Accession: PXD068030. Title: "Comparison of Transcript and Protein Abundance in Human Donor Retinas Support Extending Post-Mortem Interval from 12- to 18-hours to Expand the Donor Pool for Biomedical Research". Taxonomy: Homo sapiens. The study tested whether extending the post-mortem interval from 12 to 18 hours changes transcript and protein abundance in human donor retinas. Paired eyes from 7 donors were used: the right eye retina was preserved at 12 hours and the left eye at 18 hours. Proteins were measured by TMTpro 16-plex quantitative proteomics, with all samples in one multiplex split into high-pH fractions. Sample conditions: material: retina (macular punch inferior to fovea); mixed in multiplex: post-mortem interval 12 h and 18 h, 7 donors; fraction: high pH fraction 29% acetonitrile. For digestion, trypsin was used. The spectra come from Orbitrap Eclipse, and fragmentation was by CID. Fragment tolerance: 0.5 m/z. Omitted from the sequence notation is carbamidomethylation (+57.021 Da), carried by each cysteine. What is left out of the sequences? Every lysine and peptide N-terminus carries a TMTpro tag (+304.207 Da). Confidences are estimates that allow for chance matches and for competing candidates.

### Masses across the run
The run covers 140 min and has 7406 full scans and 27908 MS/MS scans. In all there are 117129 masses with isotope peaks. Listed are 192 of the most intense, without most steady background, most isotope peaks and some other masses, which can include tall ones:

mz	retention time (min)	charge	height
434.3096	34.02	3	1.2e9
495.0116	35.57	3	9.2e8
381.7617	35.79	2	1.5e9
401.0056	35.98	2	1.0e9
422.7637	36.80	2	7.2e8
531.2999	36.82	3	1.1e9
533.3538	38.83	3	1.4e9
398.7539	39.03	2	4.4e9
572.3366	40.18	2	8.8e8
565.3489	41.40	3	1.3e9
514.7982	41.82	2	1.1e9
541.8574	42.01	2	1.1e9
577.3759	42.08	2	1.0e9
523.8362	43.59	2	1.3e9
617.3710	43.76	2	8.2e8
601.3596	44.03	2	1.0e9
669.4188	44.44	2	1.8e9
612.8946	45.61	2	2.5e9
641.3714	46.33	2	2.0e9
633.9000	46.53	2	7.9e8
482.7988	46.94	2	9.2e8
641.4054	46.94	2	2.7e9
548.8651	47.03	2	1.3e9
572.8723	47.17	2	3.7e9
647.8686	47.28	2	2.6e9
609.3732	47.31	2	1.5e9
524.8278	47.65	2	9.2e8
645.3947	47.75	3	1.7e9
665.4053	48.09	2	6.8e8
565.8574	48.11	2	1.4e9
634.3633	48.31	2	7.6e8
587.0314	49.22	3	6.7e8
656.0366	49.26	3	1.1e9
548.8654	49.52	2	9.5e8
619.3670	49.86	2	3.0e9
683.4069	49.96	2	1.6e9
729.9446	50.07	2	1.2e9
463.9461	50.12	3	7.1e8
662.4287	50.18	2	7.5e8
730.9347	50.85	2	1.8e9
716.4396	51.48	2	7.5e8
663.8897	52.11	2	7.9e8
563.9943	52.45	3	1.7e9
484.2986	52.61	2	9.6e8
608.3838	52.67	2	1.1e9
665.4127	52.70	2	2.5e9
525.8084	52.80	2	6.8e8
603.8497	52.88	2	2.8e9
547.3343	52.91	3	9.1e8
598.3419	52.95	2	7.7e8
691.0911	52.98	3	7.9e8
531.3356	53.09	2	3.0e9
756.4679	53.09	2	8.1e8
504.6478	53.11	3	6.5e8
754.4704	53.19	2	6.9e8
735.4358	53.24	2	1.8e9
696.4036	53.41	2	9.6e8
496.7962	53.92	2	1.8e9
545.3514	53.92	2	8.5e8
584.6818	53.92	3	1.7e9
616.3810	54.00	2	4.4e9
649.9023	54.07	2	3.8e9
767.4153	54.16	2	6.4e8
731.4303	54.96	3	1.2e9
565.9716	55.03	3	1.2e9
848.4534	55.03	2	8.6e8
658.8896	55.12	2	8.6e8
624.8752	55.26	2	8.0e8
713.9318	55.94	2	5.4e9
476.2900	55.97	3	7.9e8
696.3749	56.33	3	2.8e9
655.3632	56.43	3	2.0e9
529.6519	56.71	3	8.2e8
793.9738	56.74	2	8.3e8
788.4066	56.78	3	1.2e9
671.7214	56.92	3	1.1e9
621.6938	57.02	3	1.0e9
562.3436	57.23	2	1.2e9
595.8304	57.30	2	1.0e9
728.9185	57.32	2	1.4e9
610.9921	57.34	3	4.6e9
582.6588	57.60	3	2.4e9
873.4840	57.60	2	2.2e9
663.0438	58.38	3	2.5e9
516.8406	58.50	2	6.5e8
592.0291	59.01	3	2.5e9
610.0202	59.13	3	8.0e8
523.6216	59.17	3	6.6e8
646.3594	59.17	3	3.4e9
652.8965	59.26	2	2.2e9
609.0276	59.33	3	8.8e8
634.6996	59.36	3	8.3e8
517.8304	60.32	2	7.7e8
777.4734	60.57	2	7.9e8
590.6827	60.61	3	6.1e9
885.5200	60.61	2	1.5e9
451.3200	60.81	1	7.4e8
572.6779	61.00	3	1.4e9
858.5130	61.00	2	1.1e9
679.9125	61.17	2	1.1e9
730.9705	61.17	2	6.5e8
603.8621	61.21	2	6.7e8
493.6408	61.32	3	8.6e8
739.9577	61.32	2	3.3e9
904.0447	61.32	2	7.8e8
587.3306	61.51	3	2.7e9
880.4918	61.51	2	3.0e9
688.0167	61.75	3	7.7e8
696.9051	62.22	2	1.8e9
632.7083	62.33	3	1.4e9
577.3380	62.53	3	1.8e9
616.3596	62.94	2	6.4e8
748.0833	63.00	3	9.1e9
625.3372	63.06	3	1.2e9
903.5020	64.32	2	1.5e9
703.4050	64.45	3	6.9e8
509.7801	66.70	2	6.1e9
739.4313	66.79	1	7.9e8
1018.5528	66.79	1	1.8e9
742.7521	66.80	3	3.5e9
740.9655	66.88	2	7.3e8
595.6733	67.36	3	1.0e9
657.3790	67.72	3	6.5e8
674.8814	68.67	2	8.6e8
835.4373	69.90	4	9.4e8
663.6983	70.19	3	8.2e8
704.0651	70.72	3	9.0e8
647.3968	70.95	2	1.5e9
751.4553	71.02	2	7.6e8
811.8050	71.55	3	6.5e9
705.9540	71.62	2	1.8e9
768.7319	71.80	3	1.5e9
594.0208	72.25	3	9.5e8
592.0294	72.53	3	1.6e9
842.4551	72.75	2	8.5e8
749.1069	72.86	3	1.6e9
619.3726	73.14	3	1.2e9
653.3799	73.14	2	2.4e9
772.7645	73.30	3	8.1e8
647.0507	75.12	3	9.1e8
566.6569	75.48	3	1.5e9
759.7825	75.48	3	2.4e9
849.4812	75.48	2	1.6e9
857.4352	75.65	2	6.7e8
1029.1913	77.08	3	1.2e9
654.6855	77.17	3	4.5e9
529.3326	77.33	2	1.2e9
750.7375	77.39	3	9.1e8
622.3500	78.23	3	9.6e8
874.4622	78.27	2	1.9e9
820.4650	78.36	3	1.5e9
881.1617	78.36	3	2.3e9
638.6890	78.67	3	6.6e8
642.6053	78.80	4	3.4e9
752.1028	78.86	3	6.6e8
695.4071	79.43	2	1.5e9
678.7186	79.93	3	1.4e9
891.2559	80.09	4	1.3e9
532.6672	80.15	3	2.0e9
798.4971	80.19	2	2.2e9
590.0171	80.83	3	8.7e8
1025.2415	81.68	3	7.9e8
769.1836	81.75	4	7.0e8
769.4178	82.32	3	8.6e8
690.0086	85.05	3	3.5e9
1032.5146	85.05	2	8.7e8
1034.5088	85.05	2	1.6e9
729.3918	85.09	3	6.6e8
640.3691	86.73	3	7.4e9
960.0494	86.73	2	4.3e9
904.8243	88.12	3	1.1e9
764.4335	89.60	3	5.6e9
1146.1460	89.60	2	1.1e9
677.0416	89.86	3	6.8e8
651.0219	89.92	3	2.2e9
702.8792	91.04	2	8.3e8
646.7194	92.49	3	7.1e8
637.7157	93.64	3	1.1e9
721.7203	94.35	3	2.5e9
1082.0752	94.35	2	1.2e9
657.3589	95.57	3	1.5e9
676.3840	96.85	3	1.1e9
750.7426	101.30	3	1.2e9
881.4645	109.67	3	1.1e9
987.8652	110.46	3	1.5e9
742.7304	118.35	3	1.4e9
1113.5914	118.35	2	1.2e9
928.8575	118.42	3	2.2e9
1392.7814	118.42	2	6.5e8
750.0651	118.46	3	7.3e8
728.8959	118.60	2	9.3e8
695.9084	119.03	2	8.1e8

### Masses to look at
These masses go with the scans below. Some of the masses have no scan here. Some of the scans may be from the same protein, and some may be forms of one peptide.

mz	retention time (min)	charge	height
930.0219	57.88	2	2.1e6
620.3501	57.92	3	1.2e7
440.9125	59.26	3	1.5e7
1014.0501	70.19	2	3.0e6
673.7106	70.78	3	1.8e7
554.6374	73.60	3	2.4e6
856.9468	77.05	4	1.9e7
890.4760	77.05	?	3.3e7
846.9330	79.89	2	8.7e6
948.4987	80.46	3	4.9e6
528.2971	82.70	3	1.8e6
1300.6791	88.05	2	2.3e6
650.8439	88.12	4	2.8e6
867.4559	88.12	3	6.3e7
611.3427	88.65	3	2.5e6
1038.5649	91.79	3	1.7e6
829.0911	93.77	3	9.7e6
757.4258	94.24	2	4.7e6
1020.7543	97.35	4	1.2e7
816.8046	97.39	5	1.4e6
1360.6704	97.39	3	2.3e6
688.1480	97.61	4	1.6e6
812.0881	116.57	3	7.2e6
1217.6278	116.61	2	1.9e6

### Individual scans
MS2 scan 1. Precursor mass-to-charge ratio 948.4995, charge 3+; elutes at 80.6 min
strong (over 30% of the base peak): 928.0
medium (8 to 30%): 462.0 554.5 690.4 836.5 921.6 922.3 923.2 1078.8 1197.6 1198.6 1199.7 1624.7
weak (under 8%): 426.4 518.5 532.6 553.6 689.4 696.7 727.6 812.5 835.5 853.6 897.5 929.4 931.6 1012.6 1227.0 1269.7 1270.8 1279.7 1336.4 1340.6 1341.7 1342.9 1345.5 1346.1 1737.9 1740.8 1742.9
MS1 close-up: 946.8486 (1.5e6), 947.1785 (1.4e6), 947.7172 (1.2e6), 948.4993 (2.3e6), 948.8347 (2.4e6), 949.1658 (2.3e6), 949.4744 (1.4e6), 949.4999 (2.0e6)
Possible sequences: {"ATM[+15.9949]NLALAGDILAAGQDAHCQLLR": 0.90}
Protein: Guanine nucleotide-exchange factor SEC12 (PREB, Q9HCU5)
Fragment ions:
b6(2+)	462.0
y10	1197.6
b22-H2O(2+)	1269.7
y5	689.4
y8	1012.6
y7	897.5
y16	1737.9

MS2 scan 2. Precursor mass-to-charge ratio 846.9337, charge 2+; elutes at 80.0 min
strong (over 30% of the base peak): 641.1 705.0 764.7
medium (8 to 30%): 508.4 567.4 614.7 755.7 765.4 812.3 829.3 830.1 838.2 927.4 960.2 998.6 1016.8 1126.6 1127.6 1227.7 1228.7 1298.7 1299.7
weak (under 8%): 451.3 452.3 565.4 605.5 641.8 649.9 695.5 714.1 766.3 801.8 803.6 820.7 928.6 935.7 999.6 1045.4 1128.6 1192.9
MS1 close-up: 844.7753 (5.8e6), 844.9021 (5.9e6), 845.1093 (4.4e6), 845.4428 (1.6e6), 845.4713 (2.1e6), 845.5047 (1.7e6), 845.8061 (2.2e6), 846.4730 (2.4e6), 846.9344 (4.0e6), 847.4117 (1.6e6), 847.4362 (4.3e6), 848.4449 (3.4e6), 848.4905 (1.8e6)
Possible sequences: {"FISGSMAGATAQTF": 0.99}
Protein: Mitochondrial adenyl nucleotide antiporter SLC25A24 (SLC25A24, Q6NUK1)
Fragment ions:
precursor-H2O(2+)	838.2
b9	1126.6
b11	1298.7
b9 M+1	1127.6
b7	998.6
b11 M+1	1299.7
y5	567.4
b10	1227.7
b6	927.4
b10 M+1	1228.7
y7	695.5
b7 M+1	999.6
b2	565.4
b6 M+1	928.6
b1	452.3

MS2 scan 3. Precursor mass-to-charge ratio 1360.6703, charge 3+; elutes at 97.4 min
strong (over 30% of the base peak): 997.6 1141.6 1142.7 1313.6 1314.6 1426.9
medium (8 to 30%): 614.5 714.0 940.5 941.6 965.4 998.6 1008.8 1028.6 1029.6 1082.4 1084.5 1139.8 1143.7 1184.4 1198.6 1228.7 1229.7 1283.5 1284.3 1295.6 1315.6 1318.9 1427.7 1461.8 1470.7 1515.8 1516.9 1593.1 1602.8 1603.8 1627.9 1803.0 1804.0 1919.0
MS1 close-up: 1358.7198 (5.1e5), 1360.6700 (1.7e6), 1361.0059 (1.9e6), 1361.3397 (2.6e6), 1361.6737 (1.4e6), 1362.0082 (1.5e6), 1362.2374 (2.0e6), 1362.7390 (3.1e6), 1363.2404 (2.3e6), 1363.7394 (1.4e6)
Possible sequences: {"LAYSSAMLSSAESSLDFSQSSSLLN[+0.9840]GGSGPGGDYK": 0.95}
Protein: Neurofilament medium polypeptide (NEFM, P07197)
Fragment ions:
y11	1313.6
y9 or b8	1141.6
y11 M+1	1314.6
y7	997.6
y26(2+) or y12	1426.9
y6	940.5
b12	1515.8
y18(2+)	1008.8
y23(2+)	1283.5
b12 M+1	1516.9
b9	1228.7
y2	614.5
b15	1803.0
b15 M+1	1804.0
b7	1028.6
y7 M+1	998.6
y10	1198.6
b20(2+)	1184.4
y20(2+)	1139.8
y6 M+1	941.6
b13	1602.8
y12(2+)	714.0
y11-H2O	1295.6
b13 M+1	1603.8
y8	1084.5
y30(2+)	1627.9
b9 M+1	1229.7
y17(2+)	965.4
b23-H2O(2+)	1318.9
y19(2+)	1082.4

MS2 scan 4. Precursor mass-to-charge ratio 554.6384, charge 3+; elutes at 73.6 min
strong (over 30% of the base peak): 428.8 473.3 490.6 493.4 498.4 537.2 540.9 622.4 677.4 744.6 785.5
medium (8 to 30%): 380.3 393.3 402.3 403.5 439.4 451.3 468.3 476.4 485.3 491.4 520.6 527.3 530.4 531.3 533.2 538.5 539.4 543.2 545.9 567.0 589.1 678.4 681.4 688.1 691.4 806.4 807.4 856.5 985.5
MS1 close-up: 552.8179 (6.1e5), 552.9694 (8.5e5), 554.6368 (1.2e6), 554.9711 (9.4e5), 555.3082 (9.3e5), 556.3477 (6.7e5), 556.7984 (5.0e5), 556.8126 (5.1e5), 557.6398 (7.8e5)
Possible sequences: {"AVFYAEFQNIR": 0.99}
Protein: Transmembrane protein 87A (TMEM87A, Q8NBN3)
Fragment ions:
b5(2+)	428.8
b6(2+)	493.4
b10(2+)	744.6
b3	622.4
y5	677.4
b4	785.5
y4	530.4
y6	806.4
y3	402.3
b7(2+)	567.0
b9(2+)	688.1
y5 M+1	678.4
b6	985.5
y7(2+)	439.4
b5	856.5
y6 M+1	807.4
y4 M+1	531.3

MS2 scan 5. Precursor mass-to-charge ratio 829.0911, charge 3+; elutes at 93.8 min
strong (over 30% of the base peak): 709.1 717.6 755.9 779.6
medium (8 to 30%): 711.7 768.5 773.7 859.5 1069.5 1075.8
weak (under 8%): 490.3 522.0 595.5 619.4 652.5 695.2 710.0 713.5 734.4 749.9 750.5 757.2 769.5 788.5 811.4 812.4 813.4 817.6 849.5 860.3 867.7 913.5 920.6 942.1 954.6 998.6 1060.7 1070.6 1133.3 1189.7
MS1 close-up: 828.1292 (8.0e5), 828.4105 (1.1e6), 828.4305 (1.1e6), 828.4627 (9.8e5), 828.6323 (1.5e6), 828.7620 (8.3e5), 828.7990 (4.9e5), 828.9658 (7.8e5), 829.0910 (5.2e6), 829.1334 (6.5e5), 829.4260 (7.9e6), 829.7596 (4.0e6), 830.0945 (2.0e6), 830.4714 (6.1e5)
Possible sequences: {"GFGFVTFENIDDAKDAM": 0.90}
Protein: Cold-inducible RNA-binding protein (CIRBP, Q14011)
Fragment ions:
b10(2+)	709.1
b13(2+)	859.5
b14(2+)	1075.8
y7	1069.5
y4	768.5
b5	812.4
b9(2+)	652.5
b8(2+)	595.5
b6	913.5
y4-H2O	750.5
b15(2+)	1133.3
y7 M+1	1070.6
b8	1189.7
y4 M+1	769.5
y6	954.6
b7	1060.7
b5 M+1	813.4

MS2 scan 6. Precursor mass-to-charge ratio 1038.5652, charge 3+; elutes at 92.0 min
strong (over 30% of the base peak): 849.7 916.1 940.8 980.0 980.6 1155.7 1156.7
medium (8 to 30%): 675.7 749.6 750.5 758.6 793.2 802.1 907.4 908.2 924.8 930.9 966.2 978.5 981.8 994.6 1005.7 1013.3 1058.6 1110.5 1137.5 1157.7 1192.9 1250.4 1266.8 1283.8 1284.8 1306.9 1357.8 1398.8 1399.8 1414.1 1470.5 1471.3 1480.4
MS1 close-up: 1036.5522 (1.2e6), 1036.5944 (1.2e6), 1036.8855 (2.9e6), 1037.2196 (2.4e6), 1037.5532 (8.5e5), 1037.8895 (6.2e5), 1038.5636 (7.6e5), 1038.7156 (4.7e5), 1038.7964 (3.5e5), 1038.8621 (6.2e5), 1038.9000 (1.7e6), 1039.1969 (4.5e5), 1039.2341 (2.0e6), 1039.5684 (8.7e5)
Possible sequences: {"PLHQLATDSTFSLDQPGGTLDLTLIR": 0.90}
Protein: Transcription intermediary factor 1-beta (TRIM28, Q13263)
Fragment ions:
b15(2+)	980.0
y11	1155.7
b14(2+)	916.1
y11 M+1	1156.7
b13-H2O(2+)	849.7
b25(2+)	1470.5
y13	1398.8
b22(2+)	1306.9
b12(2+)	802.1
y12	1283.8
b11(2+)	758.6
b21(2+)	1250.4
b20(2+)	1192.9
y10	1058.6
y13 M+1	1399.8
y12 M+1	1284.8
y12-NH3	1266.8
b24(2+)	1414.1

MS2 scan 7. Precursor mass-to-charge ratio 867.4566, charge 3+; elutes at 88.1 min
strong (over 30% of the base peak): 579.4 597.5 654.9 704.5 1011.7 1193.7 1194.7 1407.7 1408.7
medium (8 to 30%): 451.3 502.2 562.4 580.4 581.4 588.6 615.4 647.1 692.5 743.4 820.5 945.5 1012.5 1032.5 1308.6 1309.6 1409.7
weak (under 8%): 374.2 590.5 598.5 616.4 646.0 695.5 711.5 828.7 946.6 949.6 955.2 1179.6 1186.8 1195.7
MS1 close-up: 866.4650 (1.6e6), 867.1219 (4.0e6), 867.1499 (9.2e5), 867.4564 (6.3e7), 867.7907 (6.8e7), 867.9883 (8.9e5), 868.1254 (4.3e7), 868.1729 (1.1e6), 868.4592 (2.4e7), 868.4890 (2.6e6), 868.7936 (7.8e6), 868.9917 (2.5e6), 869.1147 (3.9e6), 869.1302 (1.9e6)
Possible sequences: {"YNESFSFEVPFEQIQK": 0.99}
Protein: Synaptotagmin-1 (SYT1, P21579)
Fragment ions:
b14(2+)	1011.7
y7(2+)	597.5
b9	1407.7
y7	1193.7
y2	579.4
b8(2+)	654.9
b9 M+1	1408.7
b9(2+)	704.5
y7 M+1	1194.7
y1	451.3
y8(2+)	647.1
y3	692.5
b5 or y13(2+)	945.5
y2 M+1	580.4
y4	820.5
b8	1308.6
y2-NH3	562.4
b6	1032.5
b8 M+1	1309.6
b7(2+)	590.5
b8-H2O(2+)	646.0
b7	1179.6
b9-H2O(2+)	695.5
b13(2+)	955.2
y5	949.6
y11(2+)	828.7

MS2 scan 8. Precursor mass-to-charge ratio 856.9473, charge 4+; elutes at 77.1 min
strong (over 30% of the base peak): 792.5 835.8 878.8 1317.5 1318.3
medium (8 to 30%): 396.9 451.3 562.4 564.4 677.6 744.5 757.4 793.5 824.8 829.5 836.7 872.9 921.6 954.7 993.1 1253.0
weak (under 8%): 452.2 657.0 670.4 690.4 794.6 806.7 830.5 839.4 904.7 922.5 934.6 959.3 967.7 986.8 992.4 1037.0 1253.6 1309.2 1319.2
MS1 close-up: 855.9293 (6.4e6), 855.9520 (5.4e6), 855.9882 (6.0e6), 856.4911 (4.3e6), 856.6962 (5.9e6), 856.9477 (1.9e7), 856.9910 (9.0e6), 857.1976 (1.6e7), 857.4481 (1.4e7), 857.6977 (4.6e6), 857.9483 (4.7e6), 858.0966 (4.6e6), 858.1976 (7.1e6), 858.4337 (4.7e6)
Possible sequences: {"FAFSPLSEEEEEDEQKEPMLK": 0.99}
Protein: Transmembrane protein 87A (TMEM87A, Q8NBN3)
Fragment ions:
y4	792.5
b17(2+)	1317.5
y4 M+1	793.5
y4(2+)	396.9
y1	451.3
y2	564.4
y5	921.6
y6(2+)	677.6
b4	757.4
b16(2+)	1253.0
b6	967.7
y5 M+1	922.5
b3	670.4

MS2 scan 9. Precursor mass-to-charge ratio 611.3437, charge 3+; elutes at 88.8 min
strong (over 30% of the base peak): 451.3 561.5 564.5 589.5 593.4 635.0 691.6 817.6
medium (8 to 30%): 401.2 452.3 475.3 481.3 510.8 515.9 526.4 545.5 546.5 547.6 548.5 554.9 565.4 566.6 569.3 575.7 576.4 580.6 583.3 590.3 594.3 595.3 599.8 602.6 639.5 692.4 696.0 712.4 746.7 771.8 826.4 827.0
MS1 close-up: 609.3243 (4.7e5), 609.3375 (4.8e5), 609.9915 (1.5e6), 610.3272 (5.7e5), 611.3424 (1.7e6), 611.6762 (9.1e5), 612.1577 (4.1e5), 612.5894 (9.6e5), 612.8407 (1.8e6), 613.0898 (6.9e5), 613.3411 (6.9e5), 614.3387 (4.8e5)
Possible sequences: {"LDEALDCFLK": 0.60, "another sequence or form": 0.40}
Protein: Intraflagellar transport protein 88 homolog (IFT88, Q13099), if the peptide is right
Fragment ions:
b9(2+)	691.6
y1	451.3
b8(2+)	635.0
y2	564.5
b7(2+)	561.5
y1 M+1	452.3
y2 M+1	565.4
b6(2+)	481.3

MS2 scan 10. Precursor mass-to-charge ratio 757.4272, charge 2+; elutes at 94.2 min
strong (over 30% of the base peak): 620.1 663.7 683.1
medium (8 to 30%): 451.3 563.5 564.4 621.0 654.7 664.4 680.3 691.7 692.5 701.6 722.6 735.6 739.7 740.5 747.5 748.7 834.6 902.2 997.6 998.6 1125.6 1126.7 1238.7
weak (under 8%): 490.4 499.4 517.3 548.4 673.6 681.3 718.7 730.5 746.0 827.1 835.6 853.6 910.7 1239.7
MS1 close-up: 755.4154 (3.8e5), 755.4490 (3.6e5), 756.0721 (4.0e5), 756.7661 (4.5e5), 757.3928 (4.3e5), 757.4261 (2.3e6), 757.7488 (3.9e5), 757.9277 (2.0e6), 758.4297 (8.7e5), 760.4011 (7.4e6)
Possible sequences: {"LESLSYQLSGL": 0.99}
Protein: Lamin-B2 (LMNB2, Q03252)
Fragment ions:
precursor-H2O(2+)	748.7
b7	1125.6
b4	747.5
b5	834.6
b6	997.6
b8	1238.7
y6	680.3
b6 M+1	998.6
b8 M+1	1239.7
y5	517.3
b5 M+1	835.6
b4-NH3	730.5
y5-H2O	499.4

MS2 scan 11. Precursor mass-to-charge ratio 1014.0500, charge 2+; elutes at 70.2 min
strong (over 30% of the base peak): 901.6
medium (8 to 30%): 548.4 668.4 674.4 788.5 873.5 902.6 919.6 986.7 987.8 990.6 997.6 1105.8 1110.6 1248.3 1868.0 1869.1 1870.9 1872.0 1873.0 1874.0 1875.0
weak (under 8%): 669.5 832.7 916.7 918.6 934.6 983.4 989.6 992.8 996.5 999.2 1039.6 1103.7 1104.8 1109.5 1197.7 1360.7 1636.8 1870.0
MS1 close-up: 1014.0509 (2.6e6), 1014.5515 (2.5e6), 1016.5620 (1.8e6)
Possible sequences: {"SSTCGQLASYPLALVR": 0.30, "SSTCGQIASYPLALVR": 0.30, "another sequence or form": 0.40}
The I/L forms fit the peaks equally well.
Protein: Mitochondrial adenyl nucleotide antiporter SLC25A24 (SLC25A24, Q6NUK1) (or a close relative), if the peptide is right
Fragment ions for the leading candidate:
y8-NH3	901.6
y8-NH3 M+1	902.6
y6	668.4
y8	918.6
b8	1109.5
y9	989.6

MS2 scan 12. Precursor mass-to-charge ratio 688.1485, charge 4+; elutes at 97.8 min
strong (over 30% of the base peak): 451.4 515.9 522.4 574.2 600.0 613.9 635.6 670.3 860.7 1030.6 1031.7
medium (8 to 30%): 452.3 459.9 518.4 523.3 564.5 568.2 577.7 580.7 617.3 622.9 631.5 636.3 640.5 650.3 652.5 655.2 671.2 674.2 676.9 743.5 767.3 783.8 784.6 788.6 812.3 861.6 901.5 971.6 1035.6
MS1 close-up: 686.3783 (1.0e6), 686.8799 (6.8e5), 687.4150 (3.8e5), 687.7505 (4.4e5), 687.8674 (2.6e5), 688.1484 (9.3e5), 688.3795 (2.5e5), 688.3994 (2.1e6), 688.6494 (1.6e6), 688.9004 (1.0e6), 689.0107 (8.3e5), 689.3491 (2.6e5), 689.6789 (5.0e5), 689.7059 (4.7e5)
Possible sequences: {"LEAGLIEPPFVPDPSVVYAK": 0.90}
Protein: Rhodopsin kinase GRK7 (GRK7, Q8WTQ7)
Fragment ions:
y1	451.4
b7	1030.6
y13(2+)	860.7
y2	522.4
b7 M+1	1031.7
b5	788.6
b6	901.5
y1 M+1	452.3
y2 M+1	523.3
y12(2+)	812.3
y9(2+)	640.5

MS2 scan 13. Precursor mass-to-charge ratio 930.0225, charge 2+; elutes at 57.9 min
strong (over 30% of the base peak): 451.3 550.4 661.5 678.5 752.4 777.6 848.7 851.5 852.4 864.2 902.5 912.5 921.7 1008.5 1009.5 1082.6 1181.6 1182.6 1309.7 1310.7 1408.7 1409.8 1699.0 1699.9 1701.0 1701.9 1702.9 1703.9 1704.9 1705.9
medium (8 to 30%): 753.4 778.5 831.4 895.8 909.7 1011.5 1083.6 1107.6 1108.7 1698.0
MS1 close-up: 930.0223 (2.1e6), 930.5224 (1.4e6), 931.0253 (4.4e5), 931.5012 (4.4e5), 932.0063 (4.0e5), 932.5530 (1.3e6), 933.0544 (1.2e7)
Possible sequences: {"GGFGEVCAVQVK": 0.99}
Protein: Rhodopsin kinase GRK7 (GRK7, Q8WTQ7)
Fragment ions:
y1	451.3
b9	1181.6
b6	851.5
y3	678.5
b11	1408.7
b5	752.4
y6	1008.5
b10 M+1	1310.7
b10	1309.7
b9 M+1	1182.6
b8	1082.6
y2	550.4
y6 M+1	1009.5
y4	777.6
y5	848.7
b6 M+1	852.4
y7	1107.6
b5 M+1	753.4
b8 M+1	1083.6
b7	1011.5

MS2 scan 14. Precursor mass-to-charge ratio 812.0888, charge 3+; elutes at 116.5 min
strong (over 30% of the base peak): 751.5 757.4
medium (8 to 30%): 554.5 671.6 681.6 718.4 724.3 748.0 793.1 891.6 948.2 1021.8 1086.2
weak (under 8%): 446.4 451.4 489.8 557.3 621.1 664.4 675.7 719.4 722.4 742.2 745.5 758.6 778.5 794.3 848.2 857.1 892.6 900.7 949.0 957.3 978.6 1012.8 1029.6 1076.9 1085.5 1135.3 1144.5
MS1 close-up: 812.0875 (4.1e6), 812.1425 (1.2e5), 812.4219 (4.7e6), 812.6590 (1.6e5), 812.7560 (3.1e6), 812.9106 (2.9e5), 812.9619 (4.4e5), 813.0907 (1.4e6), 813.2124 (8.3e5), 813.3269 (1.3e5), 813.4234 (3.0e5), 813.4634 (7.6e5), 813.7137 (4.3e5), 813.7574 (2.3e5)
Possible sequences: {"LFVGGLSFDTNEQSLEQVF": 0.90}
Protein: Cold-inducible RNA-binding protein (CIRBP, Q14011)
Fragment ions:
b15-H2O(2+)	948.2
b16(2+)	1021.8
b6	891.6
b10(2+)	671.6
b12(2+)	793.1
b13(2+)	857.1
b18(2+)	1135.3
b14(2+)	900.7
b15(2+)	957.3
b5	778.5
b3	664.4
b9(2+)	621.1
b6 M+1	892.6
b7	978.6
y6	722.4

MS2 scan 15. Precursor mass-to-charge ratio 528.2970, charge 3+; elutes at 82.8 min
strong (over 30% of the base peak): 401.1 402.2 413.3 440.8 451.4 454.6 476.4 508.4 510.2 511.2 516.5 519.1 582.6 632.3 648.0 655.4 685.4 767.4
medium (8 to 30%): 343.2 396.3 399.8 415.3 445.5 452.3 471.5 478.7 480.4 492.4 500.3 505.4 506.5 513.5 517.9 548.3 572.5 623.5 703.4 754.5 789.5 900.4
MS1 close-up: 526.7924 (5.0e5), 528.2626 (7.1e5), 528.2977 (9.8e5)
Possible sequences: {"SIFDIATELNR": 0.99}
Protein: Lipoamide acyltransferase component of branched-chain alpha-keto acid dehydrogenase complex, mitochondrial (DBT, P11182)
Fragment ions:
b6(2+)	476.4
b5(2+)	440.8
b4	767.4
y5	632.3
b9(2+)	648.0
y6	703.4
b2	505.4
b7-H2O(2+)	517.9

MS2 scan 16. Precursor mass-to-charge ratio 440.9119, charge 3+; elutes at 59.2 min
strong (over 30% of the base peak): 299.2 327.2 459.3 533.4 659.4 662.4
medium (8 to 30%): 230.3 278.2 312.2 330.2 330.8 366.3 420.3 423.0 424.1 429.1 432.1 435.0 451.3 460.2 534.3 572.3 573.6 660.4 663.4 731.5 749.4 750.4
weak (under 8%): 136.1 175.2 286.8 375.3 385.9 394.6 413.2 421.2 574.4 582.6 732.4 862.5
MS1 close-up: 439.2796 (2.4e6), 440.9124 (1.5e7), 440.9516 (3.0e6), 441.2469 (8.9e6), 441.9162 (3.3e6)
Possible sequences: {"DLESLFHR": 0.99}
Protein: Lamin-B2 (LMNB2, Q03252)
Fragment ions:
y3	459.3
b2	533.4
b3	662.4
y5	659.4
b1	420.3
y5(2+)	330.2
b4	749.4
y3 M+1	460.2
y7(2+)	451.3
y4	572.3
y2	312.2
b5-H2O(2+)	423.0
y5 M+1	660.4
b4-H2O(2+)	366.3
b3 M+1	663.4
precursor-H2O(3+)	435.0
b5(2+)	432.1
b2 M+1	534.3
y3(2+)	230.3
b4 M+1	750.4
y4(2+)	286.8
b4(2+)	375.3
b5	862.5
y6-H2O(2+)	385.9
y1	175.2
b1 M+1	421.2

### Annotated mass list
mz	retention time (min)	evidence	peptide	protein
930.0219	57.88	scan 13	GGFGEVCAVQVK	GRK7
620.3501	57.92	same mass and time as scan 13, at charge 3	GGFGEVCAVQVK	GRK7
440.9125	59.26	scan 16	DLESLFHR	LMNB2
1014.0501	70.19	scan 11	SSTCGQLASYPLALVR (only a guess)	SLC25A24 (or a close relative), if the peptide is right
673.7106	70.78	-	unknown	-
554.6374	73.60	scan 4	AVFYAEFQNIR	TMEM87A
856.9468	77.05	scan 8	FAFSPLSEEEEEDEQKEPMLK	TMEM87A
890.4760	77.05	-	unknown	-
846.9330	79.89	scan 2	FISGSMAGATAQTF	SLC25A24
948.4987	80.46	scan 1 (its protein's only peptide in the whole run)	ATM[+15.9949]NLALAGDILAAGQDAHCQLLR	PREB (rests on one peptide)
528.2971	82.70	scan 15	SIFDIATELNR	DBT
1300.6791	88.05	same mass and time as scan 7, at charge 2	YNESFSFEVPFEQIQK	SYT1
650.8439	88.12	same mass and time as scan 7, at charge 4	YNESFSFEVPFEQIQK	SYT1
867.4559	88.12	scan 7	YNESFSFEVPFEQIQK	SYT1
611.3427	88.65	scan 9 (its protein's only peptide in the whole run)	LDEALDCFLK (uncertain)	IFT88, if the peptide is right (rests on one peptide)
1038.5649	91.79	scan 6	PLHQLATDSTFSLDQPGGTLDLTLIR	TRIM28
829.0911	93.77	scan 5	GFGFVTFENIDDAKDAM	CIRBP
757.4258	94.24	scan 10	LESLSYQLSGL	LMNB2
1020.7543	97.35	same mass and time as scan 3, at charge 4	LAYSSAMLSSAESSLDFSQSSSLLN[+0.9840]GGSGPGGDYK	NEFM
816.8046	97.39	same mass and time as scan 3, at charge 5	LAYSSAMLSSAESSLDFSQSSSLLN[+0.9840]GGSGPGGDYK	NEFM
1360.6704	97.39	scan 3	LAYSSAMLSSAESSLDFSQSSSLLN[+0.9840]GGSGPGGDYK	NEFM
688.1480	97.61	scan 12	LEAGLIEPPFVPDPSVVYAK	GRK7
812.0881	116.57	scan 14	LFVGGLSFDTNEQSLEQVF	CIRBP
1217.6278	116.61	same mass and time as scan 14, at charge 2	LFVGGLSFDTNEQSLEQVF	CIRBP

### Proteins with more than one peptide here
- Scans 4 and 8: 2 peptides of Transmembrane protein 87A (TMEM87A, Q8NBN3). These scans cover residues 274-284 and 469-489 of its 555 residues.
- Scans 5 and 14: 2 peptides of Cold-inducible RNA-binding protein (CIRBP, Q14011). These scans cover residues 8-26 and 48-64 of its 172 residues.
- Scans 10 and 16: 2 peptides of Lamin-B2 (LMNB2, Q03252). These scans cover residues 151-158 and 314-324 of its 620 residues.
- Scans 12 and 13: 2 peptides of Rhodopsin kinase GRK7 (GRK7, Q8WTQ7). These scans cover residues 200-211 and 462-481 of its 553 residues.